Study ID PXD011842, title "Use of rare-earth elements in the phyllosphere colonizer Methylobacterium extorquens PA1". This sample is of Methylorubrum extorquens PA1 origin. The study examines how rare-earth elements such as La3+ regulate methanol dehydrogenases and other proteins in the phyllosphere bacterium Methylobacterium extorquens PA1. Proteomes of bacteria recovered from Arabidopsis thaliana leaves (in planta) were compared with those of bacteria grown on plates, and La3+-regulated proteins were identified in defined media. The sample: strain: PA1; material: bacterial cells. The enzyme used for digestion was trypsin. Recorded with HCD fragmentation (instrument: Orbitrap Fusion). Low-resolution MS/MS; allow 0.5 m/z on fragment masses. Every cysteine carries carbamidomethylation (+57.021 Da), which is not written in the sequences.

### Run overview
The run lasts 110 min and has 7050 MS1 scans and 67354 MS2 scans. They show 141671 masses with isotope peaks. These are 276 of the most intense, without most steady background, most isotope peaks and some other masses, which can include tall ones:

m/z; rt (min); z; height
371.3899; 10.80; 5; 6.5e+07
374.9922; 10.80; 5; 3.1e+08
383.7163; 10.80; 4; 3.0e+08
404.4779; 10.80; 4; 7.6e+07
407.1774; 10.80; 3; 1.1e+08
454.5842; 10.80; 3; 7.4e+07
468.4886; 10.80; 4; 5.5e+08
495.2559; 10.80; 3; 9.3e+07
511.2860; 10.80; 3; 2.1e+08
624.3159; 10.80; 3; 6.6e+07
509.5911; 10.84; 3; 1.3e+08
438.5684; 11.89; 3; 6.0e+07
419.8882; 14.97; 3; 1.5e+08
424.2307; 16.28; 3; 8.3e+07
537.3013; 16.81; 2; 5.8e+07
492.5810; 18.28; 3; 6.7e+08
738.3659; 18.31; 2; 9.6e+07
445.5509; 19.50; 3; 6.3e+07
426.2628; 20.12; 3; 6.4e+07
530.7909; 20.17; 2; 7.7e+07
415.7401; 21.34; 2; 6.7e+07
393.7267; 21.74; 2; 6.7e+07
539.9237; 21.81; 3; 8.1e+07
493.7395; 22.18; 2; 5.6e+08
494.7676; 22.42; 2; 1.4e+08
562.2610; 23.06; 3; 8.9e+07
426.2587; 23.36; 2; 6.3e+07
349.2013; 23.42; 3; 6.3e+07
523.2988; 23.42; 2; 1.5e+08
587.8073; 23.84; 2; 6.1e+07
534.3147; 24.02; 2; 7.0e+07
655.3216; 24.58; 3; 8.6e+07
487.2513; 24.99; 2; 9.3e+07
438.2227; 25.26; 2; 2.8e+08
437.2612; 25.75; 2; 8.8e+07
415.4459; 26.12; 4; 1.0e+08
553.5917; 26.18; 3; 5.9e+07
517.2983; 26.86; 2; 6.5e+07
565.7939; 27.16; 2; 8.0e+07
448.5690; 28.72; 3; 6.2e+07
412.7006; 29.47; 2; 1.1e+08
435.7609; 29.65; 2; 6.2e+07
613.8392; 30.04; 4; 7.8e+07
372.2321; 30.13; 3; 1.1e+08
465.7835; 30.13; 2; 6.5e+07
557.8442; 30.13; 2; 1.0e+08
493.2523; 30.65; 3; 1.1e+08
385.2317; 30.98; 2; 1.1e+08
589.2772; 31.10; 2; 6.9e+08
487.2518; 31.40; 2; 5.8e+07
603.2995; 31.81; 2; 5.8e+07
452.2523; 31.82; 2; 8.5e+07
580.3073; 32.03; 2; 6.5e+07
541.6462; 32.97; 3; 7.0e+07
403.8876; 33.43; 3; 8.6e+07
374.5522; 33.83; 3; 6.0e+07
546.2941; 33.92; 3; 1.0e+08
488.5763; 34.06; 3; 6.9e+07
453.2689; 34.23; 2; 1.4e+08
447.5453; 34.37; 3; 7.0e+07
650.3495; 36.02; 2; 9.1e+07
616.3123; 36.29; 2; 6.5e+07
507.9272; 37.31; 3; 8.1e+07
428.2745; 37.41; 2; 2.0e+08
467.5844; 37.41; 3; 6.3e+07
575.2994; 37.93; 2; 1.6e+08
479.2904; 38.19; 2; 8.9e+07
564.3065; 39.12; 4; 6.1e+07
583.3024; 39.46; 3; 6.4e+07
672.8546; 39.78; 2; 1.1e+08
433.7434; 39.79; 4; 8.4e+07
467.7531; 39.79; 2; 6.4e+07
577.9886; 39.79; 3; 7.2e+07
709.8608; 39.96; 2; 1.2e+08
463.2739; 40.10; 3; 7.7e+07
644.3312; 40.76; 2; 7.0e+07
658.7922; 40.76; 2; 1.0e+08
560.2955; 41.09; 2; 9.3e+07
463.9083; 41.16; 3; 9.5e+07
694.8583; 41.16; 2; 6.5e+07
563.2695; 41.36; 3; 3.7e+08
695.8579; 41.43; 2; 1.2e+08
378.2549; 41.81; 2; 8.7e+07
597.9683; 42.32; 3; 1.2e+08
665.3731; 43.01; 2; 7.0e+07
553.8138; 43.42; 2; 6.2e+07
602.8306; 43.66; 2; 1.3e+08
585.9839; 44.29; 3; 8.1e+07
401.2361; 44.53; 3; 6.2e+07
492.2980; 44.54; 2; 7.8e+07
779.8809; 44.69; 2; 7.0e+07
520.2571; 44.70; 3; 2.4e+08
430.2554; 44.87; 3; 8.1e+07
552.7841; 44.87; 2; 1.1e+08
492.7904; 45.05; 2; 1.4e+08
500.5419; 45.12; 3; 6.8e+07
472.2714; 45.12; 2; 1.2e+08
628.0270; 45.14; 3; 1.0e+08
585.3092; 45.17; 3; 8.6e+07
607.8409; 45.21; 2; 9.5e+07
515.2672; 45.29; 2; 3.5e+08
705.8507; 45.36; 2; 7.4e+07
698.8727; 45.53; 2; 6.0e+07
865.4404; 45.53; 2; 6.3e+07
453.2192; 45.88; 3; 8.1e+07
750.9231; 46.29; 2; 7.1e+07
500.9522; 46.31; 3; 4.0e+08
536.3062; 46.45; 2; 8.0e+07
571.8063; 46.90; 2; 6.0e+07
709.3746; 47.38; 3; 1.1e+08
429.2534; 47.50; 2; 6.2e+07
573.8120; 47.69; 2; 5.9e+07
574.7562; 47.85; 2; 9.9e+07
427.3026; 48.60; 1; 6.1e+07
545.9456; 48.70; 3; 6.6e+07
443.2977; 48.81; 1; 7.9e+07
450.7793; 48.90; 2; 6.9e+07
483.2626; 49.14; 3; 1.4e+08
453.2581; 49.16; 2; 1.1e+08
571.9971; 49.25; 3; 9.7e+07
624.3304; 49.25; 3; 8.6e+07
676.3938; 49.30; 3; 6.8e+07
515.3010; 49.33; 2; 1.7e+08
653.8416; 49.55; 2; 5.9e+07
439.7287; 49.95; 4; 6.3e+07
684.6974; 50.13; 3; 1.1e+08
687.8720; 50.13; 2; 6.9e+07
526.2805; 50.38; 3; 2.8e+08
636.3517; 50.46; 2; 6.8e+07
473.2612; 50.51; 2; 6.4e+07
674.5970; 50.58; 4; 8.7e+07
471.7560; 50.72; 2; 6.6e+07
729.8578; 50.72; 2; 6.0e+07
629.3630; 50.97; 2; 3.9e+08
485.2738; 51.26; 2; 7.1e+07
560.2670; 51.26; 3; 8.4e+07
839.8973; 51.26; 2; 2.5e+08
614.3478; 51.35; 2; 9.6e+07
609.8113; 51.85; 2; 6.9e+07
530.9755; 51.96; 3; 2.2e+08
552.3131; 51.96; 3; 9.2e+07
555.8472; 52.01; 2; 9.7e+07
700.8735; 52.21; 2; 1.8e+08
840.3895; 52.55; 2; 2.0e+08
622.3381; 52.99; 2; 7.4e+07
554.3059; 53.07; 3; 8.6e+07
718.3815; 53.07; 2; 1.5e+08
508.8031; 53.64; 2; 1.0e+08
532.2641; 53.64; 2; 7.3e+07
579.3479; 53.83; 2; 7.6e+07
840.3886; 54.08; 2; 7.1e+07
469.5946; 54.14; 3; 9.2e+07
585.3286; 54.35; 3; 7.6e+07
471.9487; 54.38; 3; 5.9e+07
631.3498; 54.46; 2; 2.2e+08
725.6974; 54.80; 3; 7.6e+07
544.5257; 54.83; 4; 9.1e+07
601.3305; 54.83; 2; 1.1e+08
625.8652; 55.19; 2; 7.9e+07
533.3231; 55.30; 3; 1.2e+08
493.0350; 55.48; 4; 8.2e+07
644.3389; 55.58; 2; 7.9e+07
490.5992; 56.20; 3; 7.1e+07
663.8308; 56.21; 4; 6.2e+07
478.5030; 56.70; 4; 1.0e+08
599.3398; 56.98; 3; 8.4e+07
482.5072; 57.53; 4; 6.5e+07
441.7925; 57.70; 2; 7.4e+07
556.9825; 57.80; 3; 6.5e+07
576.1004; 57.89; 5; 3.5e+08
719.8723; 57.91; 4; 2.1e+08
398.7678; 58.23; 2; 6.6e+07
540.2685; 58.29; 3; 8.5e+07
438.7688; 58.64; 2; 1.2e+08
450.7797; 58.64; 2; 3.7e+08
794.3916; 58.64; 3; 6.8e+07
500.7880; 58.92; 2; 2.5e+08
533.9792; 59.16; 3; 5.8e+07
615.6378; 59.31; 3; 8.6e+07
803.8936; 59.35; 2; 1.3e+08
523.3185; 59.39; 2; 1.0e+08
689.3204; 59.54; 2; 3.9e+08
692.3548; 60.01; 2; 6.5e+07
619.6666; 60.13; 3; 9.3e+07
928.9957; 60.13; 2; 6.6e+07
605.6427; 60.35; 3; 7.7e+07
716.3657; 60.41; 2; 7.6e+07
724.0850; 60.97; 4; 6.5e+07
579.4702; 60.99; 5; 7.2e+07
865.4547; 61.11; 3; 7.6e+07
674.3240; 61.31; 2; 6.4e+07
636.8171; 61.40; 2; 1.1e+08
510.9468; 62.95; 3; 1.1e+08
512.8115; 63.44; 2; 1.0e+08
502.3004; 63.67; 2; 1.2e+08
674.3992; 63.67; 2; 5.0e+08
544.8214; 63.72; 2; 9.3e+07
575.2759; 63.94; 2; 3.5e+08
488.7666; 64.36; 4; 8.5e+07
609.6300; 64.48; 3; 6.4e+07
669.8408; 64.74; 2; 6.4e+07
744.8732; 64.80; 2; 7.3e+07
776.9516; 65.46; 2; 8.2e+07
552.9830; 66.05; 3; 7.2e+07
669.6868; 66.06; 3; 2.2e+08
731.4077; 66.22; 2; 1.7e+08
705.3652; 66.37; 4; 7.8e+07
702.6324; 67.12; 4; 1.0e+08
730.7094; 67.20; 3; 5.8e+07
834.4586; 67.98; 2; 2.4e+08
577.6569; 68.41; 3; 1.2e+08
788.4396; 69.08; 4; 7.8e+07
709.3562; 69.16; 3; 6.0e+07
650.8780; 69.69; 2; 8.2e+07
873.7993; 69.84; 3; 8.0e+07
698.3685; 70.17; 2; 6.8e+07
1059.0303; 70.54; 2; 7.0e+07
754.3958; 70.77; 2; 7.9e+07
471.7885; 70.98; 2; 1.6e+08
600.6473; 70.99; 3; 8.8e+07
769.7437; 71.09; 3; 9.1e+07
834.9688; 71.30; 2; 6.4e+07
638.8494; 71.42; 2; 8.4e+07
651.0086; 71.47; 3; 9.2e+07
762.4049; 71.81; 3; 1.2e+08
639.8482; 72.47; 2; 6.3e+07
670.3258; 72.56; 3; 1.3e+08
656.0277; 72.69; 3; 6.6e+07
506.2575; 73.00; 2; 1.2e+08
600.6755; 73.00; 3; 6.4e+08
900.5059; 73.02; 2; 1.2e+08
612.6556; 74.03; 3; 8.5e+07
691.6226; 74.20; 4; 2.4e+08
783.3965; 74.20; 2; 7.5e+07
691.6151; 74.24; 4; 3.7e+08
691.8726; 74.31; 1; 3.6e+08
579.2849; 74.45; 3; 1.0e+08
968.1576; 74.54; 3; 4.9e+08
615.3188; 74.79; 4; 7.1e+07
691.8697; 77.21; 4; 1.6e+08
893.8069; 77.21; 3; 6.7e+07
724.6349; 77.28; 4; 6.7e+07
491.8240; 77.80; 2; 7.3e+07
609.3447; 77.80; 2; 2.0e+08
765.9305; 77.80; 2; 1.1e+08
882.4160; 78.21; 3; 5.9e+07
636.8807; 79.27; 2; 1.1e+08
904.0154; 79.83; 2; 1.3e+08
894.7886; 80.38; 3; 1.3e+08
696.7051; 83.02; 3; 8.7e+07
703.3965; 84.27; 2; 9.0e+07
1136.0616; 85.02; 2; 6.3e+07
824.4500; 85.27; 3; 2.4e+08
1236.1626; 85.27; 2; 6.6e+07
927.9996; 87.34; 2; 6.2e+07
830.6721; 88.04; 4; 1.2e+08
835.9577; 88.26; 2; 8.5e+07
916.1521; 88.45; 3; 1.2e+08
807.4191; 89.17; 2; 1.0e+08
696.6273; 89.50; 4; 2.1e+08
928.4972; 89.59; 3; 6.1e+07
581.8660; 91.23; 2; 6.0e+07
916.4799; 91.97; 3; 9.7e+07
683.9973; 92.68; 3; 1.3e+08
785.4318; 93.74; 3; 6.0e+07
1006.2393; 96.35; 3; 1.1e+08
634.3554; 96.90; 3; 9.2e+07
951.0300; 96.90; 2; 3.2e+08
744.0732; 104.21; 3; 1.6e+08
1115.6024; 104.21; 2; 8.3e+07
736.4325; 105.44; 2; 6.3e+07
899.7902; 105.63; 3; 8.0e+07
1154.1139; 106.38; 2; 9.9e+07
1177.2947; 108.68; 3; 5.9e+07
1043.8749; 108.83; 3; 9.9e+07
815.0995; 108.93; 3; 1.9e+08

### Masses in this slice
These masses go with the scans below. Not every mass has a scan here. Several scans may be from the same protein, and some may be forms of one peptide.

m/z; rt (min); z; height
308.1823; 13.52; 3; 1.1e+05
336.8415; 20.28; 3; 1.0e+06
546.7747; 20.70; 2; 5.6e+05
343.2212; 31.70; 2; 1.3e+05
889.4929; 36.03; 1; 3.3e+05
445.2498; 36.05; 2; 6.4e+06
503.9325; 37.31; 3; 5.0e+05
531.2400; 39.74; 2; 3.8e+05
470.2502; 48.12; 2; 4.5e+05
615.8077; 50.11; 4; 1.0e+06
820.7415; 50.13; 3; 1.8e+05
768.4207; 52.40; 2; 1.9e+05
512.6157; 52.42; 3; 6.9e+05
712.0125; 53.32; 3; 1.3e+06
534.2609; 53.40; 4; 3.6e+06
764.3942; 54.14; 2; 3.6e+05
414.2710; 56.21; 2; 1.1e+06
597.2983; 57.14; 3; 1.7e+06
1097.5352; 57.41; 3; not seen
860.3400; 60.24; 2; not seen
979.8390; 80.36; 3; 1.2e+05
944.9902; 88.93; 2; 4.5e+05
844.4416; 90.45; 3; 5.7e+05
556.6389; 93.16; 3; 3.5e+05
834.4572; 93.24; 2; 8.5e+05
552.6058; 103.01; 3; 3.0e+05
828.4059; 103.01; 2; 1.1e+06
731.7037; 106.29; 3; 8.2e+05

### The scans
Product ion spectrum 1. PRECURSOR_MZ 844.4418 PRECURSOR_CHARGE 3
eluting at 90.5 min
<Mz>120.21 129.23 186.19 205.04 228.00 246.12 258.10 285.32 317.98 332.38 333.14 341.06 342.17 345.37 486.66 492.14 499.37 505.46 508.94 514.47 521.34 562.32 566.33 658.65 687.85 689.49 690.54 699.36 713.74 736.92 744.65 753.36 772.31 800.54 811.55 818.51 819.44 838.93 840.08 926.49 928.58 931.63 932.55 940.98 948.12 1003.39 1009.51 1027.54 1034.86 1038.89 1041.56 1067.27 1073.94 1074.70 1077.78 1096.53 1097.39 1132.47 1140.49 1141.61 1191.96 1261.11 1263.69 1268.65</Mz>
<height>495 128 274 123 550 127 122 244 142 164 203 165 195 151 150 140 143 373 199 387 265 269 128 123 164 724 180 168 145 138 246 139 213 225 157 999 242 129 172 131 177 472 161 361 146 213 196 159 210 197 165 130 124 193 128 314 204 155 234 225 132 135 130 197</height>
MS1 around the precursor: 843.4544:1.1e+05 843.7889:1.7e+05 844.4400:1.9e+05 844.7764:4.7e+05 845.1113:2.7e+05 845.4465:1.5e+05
Peptide candidates:
* (carb)-AILDAQRDTIQFGQIEGATDVVK [80%]
Protein: Aspartokinase (ask, A0A2N9AWV4, Methylorubrum extorquens), if the peptide is right
Labelled peaks:
mz,ion
120.21,immonium F
129.23,y1-H2O
228.00,b2 or y2-H2O
246.12,y2
341.06,b3
345.37,y3
514.47,b9++
689.49,y7
690.54,y7 isotope
699.36,b12-H2O++
736.92,b13++
753.36,y14++
811.55,b7
818.51,y8
819.44,y8 isotope
926.49,b8
931.63,y9
932.55,y9 isotope
1003.39,y18++
1009.51,b9-H2O
1027.54,b9
1038.89,y19++
1041.56,y10-H2O
1096.53,y20++
1140.49,b10
1263.69,y12
1268.65,b11

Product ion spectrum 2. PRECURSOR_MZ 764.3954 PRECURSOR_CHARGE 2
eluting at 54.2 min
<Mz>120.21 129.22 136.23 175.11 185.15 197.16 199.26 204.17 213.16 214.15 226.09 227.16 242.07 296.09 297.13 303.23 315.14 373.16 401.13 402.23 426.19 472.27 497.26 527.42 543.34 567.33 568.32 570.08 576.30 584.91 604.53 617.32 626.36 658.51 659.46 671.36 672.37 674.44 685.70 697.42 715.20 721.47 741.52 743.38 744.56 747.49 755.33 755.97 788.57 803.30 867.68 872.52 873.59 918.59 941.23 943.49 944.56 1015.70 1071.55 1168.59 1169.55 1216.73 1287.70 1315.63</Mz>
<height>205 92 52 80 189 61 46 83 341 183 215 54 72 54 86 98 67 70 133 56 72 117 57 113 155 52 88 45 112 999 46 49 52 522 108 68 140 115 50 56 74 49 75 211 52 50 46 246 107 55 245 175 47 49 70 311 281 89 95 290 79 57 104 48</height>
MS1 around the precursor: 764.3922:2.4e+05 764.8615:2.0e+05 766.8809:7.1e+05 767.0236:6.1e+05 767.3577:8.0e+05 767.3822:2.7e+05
Peptide candidates:
* LVFPQAEAEAAPER [99%]
Protein: 7-carboxy-7-deazaguanine synthase (queE, A0A2N9AW08, Methylorubrum extorquens)
Labelled peaks:
mz,ion
120.21,immonium F
175.11,y1
185.15,a2
213.16,b2
401.13,y3
472.27,y4
527.42,y10-H2O++
543.34,y5
567.33,b5-H2O
568.32,b5-NH3
584.91,y11++
658.51,y12++
672.37,y6
743.38,y7
744.56,y7 isotope
755.33,prec-H2O++
872.52,y8
873.59,y8 isotope
943.49,y9
1071.55,y10
1168.59,y11
1169.55,y11 isotope
1315.63,y12

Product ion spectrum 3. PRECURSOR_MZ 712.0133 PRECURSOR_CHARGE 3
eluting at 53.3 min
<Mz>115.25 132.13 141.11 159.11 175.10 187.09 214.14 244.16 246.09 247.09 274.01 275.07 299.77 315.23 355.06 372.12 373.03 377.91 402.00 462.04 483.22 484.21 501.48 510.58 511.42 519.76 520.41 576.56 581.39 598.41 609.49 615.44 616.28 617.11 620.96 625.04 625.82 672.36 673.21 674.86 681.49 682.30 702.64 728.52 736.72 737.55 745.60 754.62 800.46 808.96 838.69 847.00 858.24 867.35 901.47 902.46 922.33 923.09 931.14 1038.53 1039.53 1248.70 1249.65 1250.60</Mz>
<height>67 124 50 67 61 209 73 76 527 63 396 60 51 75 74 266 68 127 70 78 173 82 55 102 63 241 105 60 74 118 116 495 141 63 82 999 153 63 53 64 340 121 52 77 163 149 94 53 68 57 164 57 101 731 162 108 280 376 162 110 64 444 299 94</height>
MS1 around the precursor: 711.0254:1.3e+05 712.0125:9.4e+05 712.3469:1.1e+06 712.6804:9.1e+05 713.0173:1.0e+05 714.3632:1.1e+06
Peptide candidates:
* SWQGWQIPIHTSDAHGSAR [99%]
Protein: Aspartokinase (ask, A0A2N9AWV4, Methylorubrum extorquens)
Labelled peaks:
mz,ion
159.11,immonium W
175.10,y1
246.09,y2 or a2
274.01,b2
299.77,y6++
315.23,y3-H2O
372.12,y4-H2O
373.03,y4-H2O isotope
519.76,y10++
581.39,y6-NH3
598.41,y6
625.04,y12++
672.36,y13-H2O++
681.49,y13++
736.72,y14-H2O++
745.60,y14++
800.46,y8
838.69,y15++
867.35,y16++
901.47,y9 or b16++
931.14,y17++
1038.53,y10
1039.53,y10 isotope
1248.70,y12
1249.65,y12 isotope

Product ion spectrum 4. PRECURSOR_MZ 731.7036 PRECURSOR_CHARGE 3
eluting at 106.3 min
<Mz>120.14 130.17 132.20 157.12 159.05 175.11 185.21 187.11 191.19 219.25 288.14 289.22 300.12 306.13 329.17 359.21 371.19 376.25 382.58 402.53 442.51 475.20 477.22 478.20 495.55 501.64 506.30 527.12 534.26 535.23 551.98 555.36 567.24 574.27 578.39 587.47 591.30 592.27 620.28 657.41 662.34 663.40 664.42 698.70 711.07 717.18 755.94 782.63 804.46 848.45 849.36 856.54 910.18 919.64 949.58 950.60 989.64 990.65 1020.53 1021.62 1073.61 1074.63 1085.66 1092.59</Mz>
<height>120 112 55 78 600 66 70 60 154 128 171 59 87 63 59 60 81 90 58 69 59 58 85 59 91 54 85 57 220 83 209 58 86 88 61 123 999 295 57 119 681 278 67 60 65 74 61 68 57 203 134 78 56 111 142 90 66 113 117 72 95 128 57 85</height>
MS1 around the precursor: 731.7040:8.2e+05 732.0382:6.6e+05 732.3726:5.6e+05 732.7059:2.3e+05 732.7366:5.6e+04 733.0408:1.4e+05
Peptide candidates:
* FASAEILADAIAATWAGGTSNR [99%]
Protein: 7-carboxy-7-deazaguanine synthase (queE, A0A2N9AW08, Methylorubrum extorquens)
Labelled peaks:
mz,ion
120.14,immonium F
157.12,y1-H2O
159.05,immonium W
175.11,y1
191.19,a2
219.25,b2
288.14,b3-H2O
306.13,b3
376.25,y3
477.22,y4
506.30,b5
534.26,y5
535.23,y5 isotope
551.98,b11++
574.27,y6-NH3
578.39,b12-H2O++
587.47,b12++
591.30,y6
592.27,y6 isotope
662.34,y7
663.40,y7 isotope
848.45,y8
849.36,y8 isotope
949.58,y9
950.60,y9 isotope
989.64,b10
1020.53,y10
1021.62,y10 isotope

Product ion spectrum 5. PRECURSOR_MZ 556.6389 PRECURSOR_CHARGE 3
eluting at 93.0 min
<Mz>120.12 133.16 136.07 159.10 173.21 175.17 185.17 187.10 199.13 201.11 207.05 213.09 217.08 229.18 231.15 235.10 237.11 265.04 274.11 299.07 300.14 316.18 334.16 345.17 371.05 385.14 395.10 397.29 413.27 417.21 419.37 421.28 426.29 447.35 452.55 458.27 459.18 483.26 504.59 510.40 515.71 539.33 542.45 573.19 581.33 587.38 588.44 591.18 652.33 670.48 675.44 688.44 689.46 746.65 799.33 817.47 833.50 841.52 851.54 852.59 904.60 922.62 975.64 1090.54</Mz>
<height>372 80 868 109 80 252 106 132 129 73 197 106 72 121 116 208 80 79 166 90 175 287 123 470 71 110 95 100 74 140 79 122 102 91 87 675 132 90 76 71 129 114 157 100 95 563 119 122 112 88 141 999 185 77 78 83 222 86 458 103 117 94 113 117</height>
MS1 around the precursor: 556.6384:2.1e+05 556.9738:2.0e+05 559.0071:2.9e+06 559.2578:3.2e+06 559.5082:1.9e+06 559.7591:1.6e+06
Peptide candidates:
* FSVLIDAAYTELAVR [99%]
Protein: Aspartokinase (ask, A0A2N9AWV4, Methylorubrum extorquens)
Labelled peaks:
mz,ion
120.12,immonium F
136.07,immonium Y
173.21,y3++
175.17,y1
207.05,a2
217.08,b2-H2O
235.10,b2
274.11,y2
316.18,b3-H2O
334.16,b3
345.17,y3
419.37,a4
426.29,y7++
447.35,b4
458.27,y4
459.18,y4 isotope
587.38,y5
588.44,y5 isotope
675.44,b6
688.44,y6
689.46,y6 isotope
817.47,b8
833.50,y7-H2O
851.54,y7
852.59,y7 isotope
922.62,y8
1090.54,y10-H2O

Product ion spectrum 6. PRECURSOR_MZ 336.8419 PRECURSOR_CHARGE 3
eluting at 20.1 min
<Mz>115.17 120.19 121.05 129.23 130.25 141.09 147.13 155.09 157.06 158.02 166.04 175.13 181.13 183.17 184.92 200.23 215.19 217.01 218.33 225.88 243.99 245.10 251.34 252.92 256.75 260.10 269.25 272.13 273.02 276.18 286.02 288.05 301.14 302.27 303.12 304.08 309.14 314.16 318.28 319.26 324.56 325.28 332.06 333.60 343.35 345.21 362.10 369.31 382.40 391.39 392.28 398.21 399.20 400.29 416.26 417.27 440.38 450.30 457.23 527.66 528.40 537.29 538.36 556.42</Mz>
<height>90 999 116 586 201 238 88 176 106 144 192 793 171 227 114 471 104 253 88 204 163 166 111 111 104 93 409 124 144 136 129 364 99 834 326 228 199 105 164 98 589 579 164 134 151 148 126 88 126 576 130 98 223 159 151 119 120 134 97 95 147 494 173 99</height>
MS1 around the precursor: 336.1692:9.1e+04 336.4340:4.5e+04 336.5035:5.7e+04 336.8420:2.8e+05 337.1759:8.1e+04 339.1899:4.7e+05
Peptide candidates:
* NLDESFKR [90%]
Protein: Aspartokinase (ask, A0A2N9AWV4, Methylorubrum extorquens)
Labelled peaks:
mz,ion
120.19,immonium F
175.13,y1
200.23,a2
269.25,y4++
391.39,y6++
450.30,y3
537.29,y4
538.36,y4 isotope

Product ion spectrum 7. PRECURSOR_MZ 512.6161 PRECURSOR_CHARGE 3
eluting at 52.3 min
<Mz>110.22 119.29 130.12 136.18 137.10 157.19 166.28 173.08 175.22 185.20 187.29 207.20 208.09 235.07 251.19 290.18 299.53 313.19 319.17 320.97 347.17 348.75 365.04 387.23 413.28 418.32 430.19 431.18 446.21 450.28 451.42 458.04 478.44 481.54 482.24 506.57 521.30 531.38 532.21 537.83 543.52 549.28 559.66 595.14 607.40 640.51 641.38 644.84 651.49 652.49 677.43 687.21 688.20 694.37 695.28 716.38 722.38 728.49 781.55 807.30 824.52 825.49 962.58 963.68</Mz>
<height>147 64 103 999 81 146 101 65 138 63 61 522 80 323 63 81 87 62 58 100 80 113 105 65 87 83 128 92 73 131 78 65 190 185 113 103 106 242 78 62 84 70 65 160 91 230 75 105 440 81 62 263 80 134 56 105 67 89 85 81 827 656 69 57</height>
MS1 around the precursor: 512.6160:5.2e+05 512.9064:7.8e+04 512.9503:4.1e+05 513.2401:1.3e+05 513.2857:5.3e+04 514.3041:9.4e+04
Peptide candidates:
* YALNLHPSPLPTGR [99%]
Protein: Formyl transferase (KEC54_06055, A0AAX3WKS8, Methylorubrum extorquens)
Labelled peaks:
mz,ion
110.22,immonium H
136.18,immonium Y
157.19,y1-H2O
175.22,y1
207.20,a2
235.07,b2
320.97,y6++
430.19,y4
481.54,y9++
537.83,y10++
543.52,y5
595.14,y11++
640.51,y6
641.38,y6 isotope
651.49,y12++
687.21,y13++
694.37,b6-H2O
695.28,b6-H2O isotope
824.52,y8

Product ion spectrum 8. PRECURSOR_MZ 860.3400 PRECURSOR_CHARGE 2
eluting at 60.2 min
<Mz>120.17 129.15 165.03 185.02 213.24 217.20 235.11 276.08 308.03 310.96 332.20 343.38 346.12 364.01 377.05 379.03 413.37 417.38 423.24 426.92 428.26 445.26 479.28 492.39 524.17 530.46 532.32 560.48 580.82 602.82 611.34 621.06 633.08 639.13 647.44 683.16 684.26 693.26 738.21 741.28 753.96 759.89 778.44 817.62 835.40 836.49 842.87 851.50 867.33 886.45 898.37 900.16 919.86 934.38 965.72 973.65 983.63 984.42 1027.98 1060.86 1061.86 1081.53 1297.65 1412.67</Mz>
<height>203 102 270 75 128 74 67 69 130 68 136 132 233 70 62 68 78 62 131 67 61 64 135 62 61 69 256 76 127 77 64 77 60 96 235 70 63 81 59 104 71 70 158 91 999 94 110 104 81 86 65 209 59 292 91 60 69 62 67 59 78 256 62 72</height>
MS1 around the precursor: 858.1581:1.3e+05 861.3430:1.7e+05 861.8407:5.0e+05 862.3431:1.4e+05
Peptide candidates:
* FCDTDFVGMDGEGGGR [99%]
Protein: 7-carboxy-7-deazaguanine synthase (queE, A0A2N9AW08, Methylorubrum extorquens)
Labelled peaks:
mz,ion
308.03,b2
346.12,y4
423.24,b3
524.17,b4
532.32,y6
611.34,a5
621.06,b5-H2O
639.13,b5
647.44,y7
778.44,y8
835.40,y9
836.49,y9 isotope
851.50,prec-H2O++
867.33,b7-H2O
934.38,y10
1081.53,y11
1297.65,y13
1412.67,y14

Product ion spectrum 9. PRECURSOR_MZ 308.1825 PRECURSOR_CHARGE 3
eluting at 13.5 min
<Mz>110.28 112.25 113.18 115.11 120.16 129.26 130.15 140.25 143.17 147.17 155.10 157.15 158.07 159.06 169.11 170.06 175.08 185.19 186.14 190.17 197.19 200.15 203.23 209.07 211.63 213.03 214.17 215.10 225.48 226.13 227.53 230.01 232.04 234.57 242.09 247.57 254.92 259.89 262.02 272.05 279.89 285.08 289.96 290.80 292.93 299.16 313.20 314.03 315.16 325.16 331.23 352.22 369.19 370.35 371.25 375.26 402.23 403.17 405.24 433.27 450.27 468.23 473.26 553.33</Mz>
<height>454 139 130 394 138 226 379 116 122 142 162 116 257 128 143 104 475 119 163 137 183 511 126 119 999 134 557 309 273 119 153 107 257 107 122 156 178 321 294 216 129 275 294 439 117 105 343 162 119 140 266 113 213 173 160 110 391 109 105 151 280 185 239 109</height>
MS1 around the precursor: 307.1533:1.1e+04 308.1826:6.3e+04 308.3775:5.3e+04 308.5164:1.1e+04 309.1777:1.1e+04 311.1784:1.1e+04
Peptide candidates:
* NVARHVAR [45%]
Protein: Aspartokinase (ask, A0A2N9AWV4, Methylorubrum extorquens), if the peptide is right
Labelled peaks:
mz,ion
110.28,immonium H
175.08,y1
186.14,a2
214.17,b2
285.08,b3

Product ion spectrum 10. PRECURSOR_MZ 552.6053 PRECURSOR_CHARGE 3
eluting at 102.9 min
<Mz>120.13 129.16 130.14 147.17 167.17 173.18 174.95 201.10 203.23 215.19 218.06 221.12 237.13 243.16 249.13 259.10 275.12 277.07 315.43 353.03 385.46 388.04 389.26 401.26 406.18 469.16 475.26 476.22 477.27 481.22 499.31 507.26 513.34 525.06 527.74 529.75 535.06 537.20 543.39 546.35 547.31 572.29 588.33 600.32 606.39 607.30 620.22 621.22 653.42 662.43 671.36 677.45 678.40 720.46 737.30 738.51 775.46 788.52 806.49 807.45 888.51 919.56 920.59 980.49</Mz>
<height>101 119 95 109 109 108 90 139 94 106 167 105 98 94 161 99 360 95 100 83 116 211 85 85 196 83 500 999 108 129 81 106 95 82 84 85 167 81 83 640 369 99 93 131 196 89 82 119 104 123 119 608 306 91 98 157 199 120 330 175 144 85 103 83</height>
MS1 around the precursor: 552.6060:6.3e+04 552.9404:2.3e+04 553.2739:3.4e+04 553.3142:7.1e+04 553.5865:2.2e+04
Peptide candidates:
* VTFEEMLEMASLGAK [99%]
Protein: Aspartokinase (ask, A0A2N9AWV4, Methylorubrum extorquens)
Labelled peaks:
mz,ion
120.13,immonium F
147.17,y1
173.18,a2
201.10,b2
218.06,y2
275.12,y3
388.04,y4
475.26,y5
546.35,y6
588.33,b5-H2O
606.39,b5
607.30,b5 isotope
677.45,y7
678.40,y7 isotope
737.30,b6
806.49,y8
807.45,y8 isotope
919.56,y9

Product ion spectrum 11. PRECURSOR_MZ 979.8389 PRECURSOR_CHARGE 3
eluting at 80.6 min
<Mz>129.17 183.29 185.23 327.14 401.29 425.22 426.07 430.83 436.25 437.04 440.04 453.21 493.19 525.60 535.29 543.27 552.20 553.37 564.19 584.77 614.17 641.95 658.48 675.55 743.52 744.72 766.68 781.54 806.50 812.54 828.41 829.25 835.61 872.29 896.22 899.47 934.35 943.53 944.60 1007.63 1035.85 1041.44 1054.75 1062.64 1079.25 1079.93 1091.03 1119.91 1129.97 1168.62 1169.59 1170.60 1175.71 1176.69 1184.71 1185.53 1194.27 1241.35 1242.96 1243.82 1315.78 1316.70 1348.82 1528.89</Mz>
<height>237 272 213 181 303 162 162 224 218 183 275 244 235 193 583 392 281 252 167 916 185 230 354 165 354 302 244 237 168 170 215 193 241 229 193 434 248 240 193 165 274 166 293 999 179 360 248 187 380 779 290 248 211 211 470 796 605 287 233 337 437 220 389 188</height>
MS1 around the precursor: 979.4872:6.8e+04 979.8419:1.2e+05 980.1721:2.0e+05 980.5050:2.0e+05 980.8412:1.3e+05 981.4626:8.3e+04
Compared with scan 2, the neutral mass is about 1409.72 Da heavier. Recurring here: scan 2's y3, y5, y7, y8, y9, y11, y12 and y12++.
Peptide candidates:
* AGNPLVQTSGDELKLVFPQAEAEAAPER [99%]
Protein: 7-carboxy-7-deazaguanine synthase (queE, A0A2N9AW08, Methylorubrum extorquens)
Labelled peaks:
mz,ion
129.17,b2
401.29,y3
425.22,a5
436.25,b5-NH3
453.21,b5
535.29,b6-NH3
543.27,y5
552.20,b6
658.48,y12++
743.52,y7
781.54,b8
828.41,y15++
872.29,y8
899.47,y25+++
934.35,b18++
943.53,y9
1035.85,y19++
1079.25,y20++
1129.97,y21++
1168.62,y11
1315.78,y12
1316.70,y12 isotope

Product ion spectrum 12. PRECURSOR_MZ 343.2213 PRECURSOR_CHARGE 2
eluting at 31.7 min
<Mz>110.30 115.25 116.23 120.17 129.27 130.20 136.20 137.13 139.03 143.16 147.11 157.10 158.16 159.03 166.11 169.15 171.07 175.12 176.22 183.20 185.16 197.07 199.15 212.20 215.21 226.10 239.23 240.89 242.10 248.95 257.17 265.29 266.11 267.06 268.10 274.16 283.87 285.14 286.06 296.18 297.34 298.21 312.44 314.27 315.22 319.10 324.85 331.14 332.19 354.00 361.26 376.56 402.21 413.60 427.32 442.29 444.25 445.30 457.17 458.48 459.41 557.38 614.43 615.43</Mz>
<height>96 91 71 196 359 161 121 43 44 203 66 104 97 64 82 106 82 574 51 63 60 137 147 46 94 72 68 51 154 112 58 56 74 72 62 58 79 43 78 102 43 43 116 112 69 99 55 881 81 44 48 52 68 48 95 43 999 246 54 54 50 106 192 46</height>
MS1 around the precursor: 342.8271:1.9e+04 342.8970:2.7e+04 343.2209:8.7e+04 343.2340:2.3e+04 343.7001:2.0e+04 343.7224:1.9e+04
Peptide candidates:
* AGLIGVR [99%]
Protein: Precorrin-6A synthase [deacetylating] (BK022_24095, A0A1S1P0W6, Methylorubrum extorquens)
Labelled peaks:
mz,ion
157.10,y1-H2O
175.12,y1
242.10,b3
257.17,y2-NH3
274.16,y2
331.14,y3
444.25,y4
445.30,y4 isotope
557.38,y5
614.43,y6
615.43,y6 isotope

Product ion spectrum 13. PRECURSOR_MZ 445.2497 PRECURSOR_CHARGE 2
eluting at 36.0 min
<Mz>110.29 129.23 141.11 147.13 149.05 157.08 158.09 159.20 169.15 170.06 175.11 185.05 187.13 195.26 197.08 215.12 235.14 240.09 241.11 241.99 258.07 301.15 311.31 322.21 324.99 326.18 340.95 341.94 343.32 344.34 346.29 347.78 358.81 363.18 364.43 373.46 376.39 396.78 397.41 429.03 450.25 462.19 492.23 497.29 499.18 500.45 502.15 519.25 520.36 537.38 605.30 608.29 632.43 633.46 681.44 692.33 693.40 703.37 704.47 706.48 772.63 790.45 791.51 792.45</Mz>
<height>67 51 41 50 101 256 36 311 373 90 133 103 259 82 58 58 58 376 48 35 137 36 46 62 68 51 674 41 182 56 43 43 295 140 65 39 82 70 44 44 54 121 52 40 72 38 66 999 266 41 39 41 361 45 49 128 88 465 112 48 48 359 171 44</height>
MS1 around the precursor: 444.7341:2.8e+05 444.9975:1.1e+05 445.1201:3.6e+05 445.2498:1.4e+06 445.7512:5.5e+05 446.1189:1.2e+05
Peptide candidates:
* VSAIGVGMR [99%]
Protein: Aspartokinase (ask, A0A2N9AWV4, Methylorubrum extorquens)
Labelled peaks:
mz,ion
157.08,y1-H2O
159.20,a2
169.15,b2-H2O
175.11,y1
187.13,b2
240.09,b3-H2O
258.07,b3
363.18,y3
462.19,y4
519.25,y5
520.36,y5 isotope
632.43,y6
633.46,y6 isotope
703.37,y7
704.47,y7 isotope
790.45,y8
791.51,y8 isotope

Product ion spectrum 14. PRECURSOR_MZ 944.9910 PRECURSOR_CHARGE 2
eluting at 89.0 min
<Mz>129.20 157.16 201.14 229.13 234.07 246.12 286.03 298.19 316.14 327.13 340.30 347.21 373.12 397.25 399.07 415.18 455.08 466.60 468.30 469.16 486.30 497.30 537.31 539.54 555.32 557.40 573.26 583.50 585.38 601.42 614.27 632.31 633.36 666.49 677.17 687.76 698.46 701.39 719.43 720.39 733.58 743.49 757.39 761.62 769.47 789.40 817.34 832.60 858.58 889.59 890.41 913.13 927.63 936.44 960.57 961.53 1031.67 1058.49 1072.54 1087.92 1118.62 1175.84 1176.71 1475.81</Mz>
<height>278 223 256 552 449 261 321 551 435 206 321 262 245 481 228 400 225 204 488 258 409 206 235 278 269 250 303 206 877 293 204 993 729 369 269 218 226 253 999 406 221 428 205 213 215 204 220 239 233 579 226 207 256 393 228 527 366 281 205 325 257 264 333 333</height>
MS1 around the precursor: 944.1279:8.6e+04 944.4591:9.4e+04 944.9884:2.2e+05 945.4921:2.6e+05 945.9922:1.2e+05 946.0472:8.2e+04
Peptide candidates:
* DLSVADLGSAAGISPGMISK [99%]
Protein: Helix-turn-helix transcriptional regulator (BK022_19840, A0A1S1P423, Methylorubrum extorquens)
Labelled peaks:
mz,ion
129.20,y1-H2O
201.14,a2
229.13,b2
234.07,y2
298.19,b3-H2O
316.14,b3
347.21,y3
397.25,b4-H2O
415.18,b4
468.30,b5-H2O
486.30,b5
573.26,a6
601.42,b6
614.27,y6-H2O
632.31,y6
701.39,y7-H2O
719.43,y7
720.39,y7 isotope
832.60,y8
858.58,b9
889.59,y9
890.41,y9 isotope
960.57,y10
1031.67,y11
1118.62,y12

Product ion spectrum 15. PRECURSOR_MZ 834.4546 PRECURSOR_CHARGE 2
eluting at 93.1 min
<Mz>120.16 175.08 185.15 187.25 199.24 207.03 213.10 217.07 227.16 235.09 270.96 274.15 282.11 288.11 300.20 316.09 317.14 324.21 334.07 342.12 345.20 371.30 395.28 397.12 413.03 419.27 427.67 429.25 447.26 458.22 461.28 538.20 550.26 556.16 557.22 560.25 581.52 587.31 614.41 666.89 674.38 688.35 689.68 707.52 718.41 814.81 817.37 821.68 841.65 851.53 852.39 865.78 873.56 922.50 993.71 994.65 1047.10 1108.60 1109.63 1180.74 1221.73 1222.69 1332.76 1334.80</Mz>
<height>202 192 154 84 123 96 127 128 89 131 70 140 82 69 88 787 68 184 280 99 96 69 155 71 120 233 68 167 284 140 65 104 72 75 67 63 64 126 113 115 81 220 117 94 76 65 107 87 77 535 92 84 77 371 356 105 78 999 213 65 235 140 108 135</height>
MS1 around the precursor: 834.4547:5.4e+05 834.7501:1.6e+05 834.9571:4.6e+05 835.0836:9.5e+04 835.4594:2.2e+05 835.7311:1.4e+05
Same neutral mass as scan 5, at another charge and at about the same time. The peaks in common include scan 5's y1, y2, y3, y4, y5, y6, y7 and y8.
Peptide candidates:
* FSVLIDAAYTELAVR [99%]
Protein: Aspartokinase (ask, A0A2N9AWV4, Methylorubrum extorquens)
Labelled peaks:
mz,ion
175.08,y1
207.03,a2
217.07,b2-H2O
235.09,b2
274.15,y2
316.09,b3-H2O
334.07,b3
345.20,y3
419.27,a4
429.25,b4-H2O
447.26,b4
458.22,y4
560.25,b5
587.31,y5
688.35,y6
718.41,a7
817.37,b8
851.53,y7
852.39,y7 isotope
922.50,y8
993.71,y9
994.65,y9 isotope
1108.60,y10
1109.63,y10 isotope
1221.73,y11
1222.69,y11 isotope
1334.80,y12

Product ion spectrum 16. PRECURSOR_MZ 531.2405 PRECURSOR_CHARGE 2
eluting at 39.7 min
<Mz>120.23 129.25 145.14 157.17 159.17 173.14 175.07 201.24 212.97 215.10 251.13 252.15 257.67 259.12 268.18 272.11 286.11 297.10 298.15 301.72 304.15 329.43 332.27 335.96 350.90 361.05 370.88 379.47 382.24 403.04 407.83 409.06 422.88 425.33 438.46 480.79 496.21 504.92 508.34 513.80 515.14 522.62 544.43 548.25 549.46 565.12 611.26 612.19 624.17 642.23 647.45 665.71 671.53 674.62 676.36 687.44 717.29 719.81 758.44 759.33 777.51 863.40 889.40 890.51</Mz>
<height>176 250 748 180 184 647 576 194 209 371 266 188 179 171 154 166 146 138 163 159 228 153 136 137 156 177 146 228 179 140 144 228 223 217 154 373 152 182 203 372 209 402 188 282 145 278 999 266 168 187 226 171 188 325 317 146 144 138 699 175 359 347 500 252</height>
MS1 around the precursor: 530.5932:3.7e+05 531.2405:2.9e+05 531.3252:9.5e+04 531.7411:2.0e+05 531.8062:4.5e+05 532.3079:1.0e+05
Peptide candidates:
* TAMFGSYER [99%]
Protein: Extracellular solute-binding protein family 5 (Mchl_0388, B7L046, Methylorubrum extorquens)
Labelled peaks:
mz,ion
120.23,immonium F
145.14,a2
157.17,y1-H2O
173.14,b2
175.07,y1
286.11,b3-H2O
304.15,b3 or y2
480.79,y8++
508.34,b5
522.62,prec-H2O++
611.26,y5
612.19,y5 isotope
758.44,y6
759.33,y6 isotope
889.40,y7
890.51,y7 isotope

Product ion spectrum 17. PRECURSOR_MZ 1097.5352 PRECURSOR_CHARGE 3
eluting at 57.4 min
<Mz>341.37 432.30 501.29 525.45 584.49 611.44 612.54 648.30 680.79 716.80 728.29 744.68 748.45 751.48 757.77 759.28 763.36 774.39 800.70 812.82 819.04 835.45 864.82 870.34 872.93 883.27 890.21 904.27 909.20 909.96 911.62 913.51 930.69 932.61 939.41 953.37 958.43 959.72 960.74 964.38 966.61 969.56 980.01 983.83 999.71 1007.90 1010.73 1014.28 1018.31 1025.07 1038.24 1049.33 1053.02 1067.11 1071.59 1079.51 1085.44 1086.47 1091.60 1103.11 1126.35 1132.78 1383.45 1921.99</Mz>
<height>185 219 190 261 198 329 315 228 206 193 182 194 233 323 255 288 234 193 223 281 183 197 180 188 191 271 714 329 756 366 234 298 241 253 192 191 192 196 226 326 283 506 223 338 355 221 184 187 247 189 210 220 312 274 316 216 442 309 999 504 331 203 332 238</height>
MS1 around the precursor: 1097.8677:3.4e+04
Peptide candidates: unknown

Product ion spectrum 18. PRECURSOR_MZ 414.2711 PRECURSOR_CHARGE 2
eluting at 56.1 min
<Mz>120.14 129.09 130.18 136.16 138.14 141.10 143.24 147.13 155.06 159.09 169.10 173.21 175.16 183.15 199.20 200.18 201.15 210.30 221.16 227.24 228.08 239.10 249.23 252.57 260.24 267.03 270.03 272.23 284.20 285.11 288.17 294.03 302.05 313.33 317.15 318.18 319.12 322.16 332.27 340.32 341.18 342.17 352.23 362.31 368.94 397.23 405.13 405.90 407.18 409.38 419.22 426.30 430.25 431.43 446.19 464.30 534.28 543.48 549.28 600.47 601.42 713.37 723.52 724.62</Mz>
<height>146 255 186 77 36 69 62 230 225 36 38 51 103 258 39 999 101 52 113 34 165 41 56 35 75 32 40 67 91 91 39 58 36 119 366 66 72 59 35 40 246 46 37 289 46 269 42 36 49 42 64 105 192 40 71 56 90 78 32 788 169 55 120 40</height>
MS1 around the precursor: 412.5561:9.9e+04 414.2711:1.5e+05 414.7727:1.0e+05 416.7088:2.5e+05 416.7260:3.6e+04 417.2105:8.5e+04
Peptide candidates:
* NLGLIGIK [99%]
Protein: Extracellular solute-binding protein family 5 (Mchl_0388, B7L046, Methylorubrum extorquens)
Labelled peaks:
mz,ion
129.09,y1-H2O
147.13,y1
200.18,a2
228.08,b2
260.24,y2
267.03,b3-H2O
285.11,b3
317.15,y3
430.25,y4
431.43,y4 isotope
600.47,y6
601.42,y6 isotope
713.37,y7

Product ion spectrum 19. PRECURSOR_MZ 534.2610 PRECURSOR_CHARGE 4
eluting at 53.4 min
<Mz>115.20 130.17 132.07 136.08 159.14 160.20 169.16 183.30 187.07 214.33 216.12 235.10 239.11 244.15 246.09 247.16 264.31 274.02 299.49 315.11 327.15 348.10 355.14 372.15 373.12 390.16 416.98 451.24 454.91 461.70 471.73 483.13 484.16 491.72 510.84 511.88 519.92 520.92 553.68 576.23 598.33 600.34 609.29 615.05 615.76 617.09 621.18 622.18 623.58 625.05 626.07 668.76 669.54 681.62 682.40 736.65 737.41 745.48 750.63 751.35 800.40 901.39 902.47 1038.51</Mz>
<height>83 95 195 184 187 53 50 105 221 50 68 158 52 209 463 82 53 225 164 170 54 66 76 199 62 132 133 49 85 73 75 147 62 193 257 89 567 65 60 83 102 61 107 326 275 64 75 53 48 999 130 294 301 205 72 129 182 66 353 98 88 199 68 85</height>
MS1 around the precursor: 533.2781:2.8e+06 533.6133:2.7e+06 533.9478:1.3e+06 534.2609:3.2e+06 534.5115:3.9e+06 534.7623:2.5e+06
Same neutral mass as scan 3, in a different charge state and at about the same time. Recurring here: that scan's b2, y6, y8, y10, y10++, y12++, y13++ and y14++.
Peptide candidates:
* SWQGWQIPIHTSDAHGSAR [99%]
Protein: Aspartokinase (ask, A0A2N9AWV4, Methylorubrum extorquens)
Labelled peaks:
mz,ion
159.14,immonium W
246.09,y2
264.31,y5++
274.02,b2
315.11,y3-H2O
372.15,y4-H2O
390.16,y4
416.98,y12+++
451.24,y9++
454.91,y13+++
510.84,y10-H2O++
519.92,y10++
576.23,y11++
598.33,y6
621.18,y17+++
625.05,y12++
681.62,y13++
745.48,y14++
800.40,y8
901.39,y9 or b16++
1038.51,y10

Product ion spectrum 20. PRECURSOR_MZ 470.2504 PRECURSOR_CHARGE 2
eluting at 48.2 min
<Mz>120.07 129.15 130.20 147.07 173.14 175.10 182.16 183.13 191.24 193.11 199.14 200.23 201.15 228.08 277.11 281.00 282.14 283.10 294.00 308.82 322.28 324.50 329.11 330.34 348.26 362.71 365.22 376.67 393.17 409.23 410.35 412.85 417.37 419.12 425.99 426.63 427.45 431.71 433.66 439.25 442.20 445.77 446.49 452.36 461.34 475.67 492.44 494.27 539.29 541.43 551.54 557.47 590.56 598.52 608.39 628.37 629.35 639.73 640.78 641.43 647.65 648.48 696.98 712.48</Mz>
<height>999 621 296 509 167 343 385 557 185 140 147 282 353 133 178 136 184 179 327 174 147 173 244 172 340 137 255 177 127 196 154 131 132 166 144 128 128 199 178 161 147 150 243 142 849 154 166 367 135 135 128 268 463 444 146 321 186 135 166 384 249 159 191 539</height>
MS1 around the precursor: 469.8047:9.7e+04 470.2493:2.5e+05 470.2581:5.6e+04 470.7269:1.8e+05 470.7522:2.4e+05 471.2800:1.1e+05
Peptide candidates:
* QVAFEAFK [99%]
Protein: Extracellular solute-binding protein family 5 (Mchl_0388, B7L046, Methylorubrum extorquens)
Labelled peaks:
mz,ion
120.07,immonium F
129.15,y1-H2O
147.07,y1
200.23,a2
228.08,b2
282.14,b3-NH3
294.00,y2
365.22,y3
461.34,prec-H2O++
494.27,y4
641.43,y5
712.48,y6

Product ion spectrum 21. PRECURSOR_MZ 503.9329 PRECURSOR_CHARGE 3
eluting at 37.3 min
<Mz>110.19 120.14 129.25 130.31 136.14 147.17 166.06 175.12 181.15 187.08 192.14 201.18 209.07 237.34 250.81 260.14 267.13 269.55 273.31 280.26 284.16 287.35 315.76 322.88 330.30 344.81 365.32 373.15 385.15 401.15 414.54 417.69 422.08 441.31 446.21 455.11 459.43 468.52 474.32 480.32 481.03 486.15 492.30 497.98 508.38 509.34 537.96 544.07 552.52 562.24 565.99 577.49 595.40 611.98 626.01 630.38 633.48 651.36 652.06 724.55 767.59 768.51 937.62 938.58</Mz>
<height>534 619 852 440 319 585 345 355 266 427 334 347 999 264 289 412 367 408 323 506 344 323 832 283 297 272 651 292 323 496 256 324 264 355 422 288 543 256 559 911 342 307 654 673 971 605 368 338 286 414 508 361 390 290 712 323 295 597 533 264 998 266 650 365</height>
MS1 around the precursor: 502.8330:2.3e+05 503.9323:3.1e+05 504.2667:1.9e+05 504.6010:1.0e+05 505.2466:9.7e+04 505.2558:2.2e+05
Peptide candidates:
* AHGGIHGLSSFGELK [99%]
Protein: Extracellular solute-binding protein family 5 (Mchl_0388, B7L046, Methylorubrum extorquens)
Labelled peaks:
mz,ion
110.19,immonium H
120.14,immonium F
147.17,y1
181.15,a2
209.07,b2
260.14,y2
287.35,b6++
315.76,b7++
446.21,y4
459.43,b10++
497.98,prec-H2O+++
537.96,y10++
552.52,b12-H2O++
626.01,b13++
630.38,b7
651.36,y13++
767.59,y7
768.51,y7 isotope
937.62,y9
938.58,y9 isotope

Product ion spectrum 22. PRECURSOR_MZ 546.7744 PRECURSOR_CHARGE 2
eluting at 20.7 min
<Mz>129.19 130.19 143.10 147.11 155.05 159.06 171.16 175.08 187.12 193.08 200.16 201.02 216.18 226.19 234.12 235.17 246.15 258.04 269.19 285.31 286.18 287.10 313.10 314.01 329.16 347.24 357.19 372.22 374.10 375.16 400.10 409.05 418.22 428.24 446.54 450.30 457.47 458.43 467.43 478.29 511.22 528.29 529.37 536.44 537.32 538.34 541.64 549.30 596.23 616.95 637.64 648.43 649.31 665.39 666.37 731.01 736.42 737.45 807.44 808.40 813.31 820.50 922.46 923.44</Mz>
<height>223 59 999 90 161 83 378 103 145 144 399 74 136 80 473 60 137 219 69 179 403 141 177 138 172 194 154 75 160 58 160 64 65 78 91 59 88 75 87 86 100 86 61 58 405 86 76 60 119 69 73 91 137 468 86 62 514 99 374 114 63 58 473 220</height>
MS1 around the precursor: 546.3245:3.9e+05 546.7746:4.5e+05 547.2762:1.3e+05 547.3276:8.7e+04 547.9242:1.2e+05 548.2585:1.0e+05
Peptide candidates:
* AVDAAQYQAR [99%]
Protein: Extracellular solute-binding protein family 5 (Mchl_0388, B7L046, Methylorubrum extorquens)
Labelled peaks:
mz,ion
143.10,a2
171.16,b2
175.08,y1
246.15,y2
269.19,b3-NH3
286.18,b3
329.16,a4
357.19,b4
374.10,y3
375.16,y3 isotope
428.24,b5
511.22,y9++
528.29,a6
537.32,y4
665.39,y5
666.37,y5 isotope
736.42,y6
737.45,y6 isotope
807.44,y7
808.40,y7 isotope
922.46,y8
923.44,y8 isotope

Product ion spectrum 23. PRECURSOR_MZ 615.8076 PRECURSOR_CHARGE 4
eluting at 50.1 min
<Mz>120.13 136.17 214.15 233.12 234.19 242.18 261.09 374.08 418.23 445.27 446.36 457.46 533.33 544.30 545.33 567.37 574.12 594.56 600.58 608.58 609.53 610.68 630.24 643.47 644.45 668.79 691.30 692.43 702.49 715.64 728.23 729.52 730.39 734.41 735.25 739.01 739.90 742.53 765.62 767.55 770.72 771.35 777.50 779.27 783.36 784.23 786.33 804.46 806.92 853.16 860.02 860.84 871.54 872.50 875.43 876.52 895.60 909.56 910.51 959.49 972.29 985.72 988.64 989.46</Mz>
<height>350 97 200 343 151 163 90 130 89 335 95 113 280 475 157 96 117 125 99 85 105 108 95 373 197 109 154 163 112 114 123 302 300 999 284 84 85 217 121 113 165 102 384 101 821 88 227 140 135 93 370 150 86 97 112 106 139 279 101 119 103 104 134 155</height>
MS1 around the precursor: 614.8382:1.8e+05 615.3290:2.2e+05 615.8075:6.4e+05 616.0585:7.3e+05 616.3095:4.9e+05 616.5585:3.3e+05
Peptide candidates:
* LFTRPCDGIYDHNEVVVAQAR [99%]
Protein: Formyl transferase (KEC54_06055, A0AAX3WKS8, Methylorubrum extorquens)
Labelled peaks:
mz,ion
120.13,immonium F
136.17,immonium Y
233.12,a2
261.09,b2
374.08,y3
445.27,y4
446.36,y4 isotope
544.30,y5
545.33,y5 isotope
643.47,y6
644.45,y6 isotope
729.52,b12-H2O++
734.41,y19+++
742.53,y7
783.36,y20+++
786.33,y14++ or b13-H2O++
860.02,b14++
871.54,y8
872.50,b7-H2O
909.56,b15++
972.29,y17++
985.72,y9

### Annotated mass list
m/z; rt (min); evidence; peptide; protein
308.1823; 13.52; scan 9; NVARHVAR (only a guess); ask, if the peptide is right
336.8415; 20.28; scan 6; NLDESFKR; ask
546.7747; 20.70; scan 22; AVDAAQYQAR; Extracellular solute-binding protein family 5 (B7L046)
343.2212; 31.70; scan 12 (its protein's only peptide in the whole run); AGLIGVR; Precorrin-6A synthase [deacetylating] (A0A1S1P0W6) (rests on one peptide)
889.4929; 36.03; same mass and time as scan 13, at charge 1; VSAIGVGMR; ask
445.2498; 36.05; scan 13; VSAIGVGMR; ask
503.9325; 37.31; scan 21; AHGGIHGLSSFGELK; Extracellular solute-binding protein family 5 (B7L046)
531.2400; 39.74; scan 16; TAMFGSYER; Extracellular solute-binding protein family 5 (B7L046)
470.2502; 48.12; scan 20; QVAFEAFK; Extracellular solute-binding protein family 5 (B7L046)
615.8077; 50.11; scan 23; LFTRPCDGIYDHNEVVVAQAR; Formyl transferase (A0AAX3WKS8)
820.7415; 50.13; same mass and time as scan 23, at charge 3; LFTRPCDGIYDHNEVVVAQAR; Formyl transferase (A0AAX3WKS8)
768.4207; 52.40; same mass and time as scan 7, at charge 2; YALNLHPSPLPTGR; Formyl transferase (A0AAX3WKS8)
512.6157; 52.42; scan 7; YALNLHPSPLPTGR; Formyl transferase (A0AAX3WKS8)
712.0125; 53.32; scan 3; SWQGWQIPIHTSDAHGSAR; ask
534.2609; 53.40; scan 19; SWQGWQIPIHTSDAHGSAR; ask
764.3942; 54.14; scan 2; LVFPQAEAEAAPER; queE
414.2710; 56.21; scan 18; NLGLIGIK; Extracellular solute-binding protein family 5 (B7L046)
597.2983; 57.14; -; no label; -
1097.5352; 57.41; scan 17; no label; -
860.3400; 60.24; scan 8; FCDTDFVGMDGEGGGR; queE
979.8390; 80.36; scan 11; AGNPLVQTSGDELKLVFPQAEAEAAPER; queE
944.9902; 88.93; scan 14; DLSVADLGSAAGISPGMISK; Helix-turn-helix transcriptional regulator (A0A1S1P423)
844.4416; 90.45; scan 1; (carb)-AILDAQRDTIQFGQIEGATDVVK (uncertain); ask, if the peptide is right
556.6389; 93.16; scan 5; FSVLIDAAYTELAVR; ask
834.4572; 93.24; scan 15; FSVLIDAAYTELAVR; ask
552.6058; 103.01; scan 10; VTFEEMLEMASLGAK; ask
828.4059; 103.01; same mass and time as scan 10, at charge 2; VTFEEMLEMASLGAK; ask
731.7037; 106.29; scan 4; FASAEILADAIAATWAGGTSNR; queE

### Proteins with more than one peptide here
- Scans 2, 4, 8 and 11: 4 peptides of 7-carboxy-7-deazaguanine synthase (queE, A0A2N9AW08, Methylorubrum extorquens). These scans cover residues 48-85 and 136-163 of its 212 residues.
- Scans 3, 5, 6, 10, 13, 15 and 19: 5 peptides of Aspartokinase (ask, A0A2N9AWV4, Methylorubrum extorquens). These scans cover residues 94-112, 120-127, 196-210, 348-356 and 386-400 of its 411 residues. Scans 1 and 9 may belong here too.
- Scans 7 and 23: 2 peptides of Formyl transferase (KEC54_06055, A0AAX3WKS8, Methylorubrum extorquens). These scans cover residues 28-48 and 95-108 of its 288 residues.
- Scans 16, 18, 20, 21 and 22: 5 peptides of Extracellular solute-binding protein family 5 (Mchl_0388, B7L046, Methylorubrum extorquens). These scans cover residues 35-49, 282-289, 364-372, 475-482 and 487-496 of its 624 residues.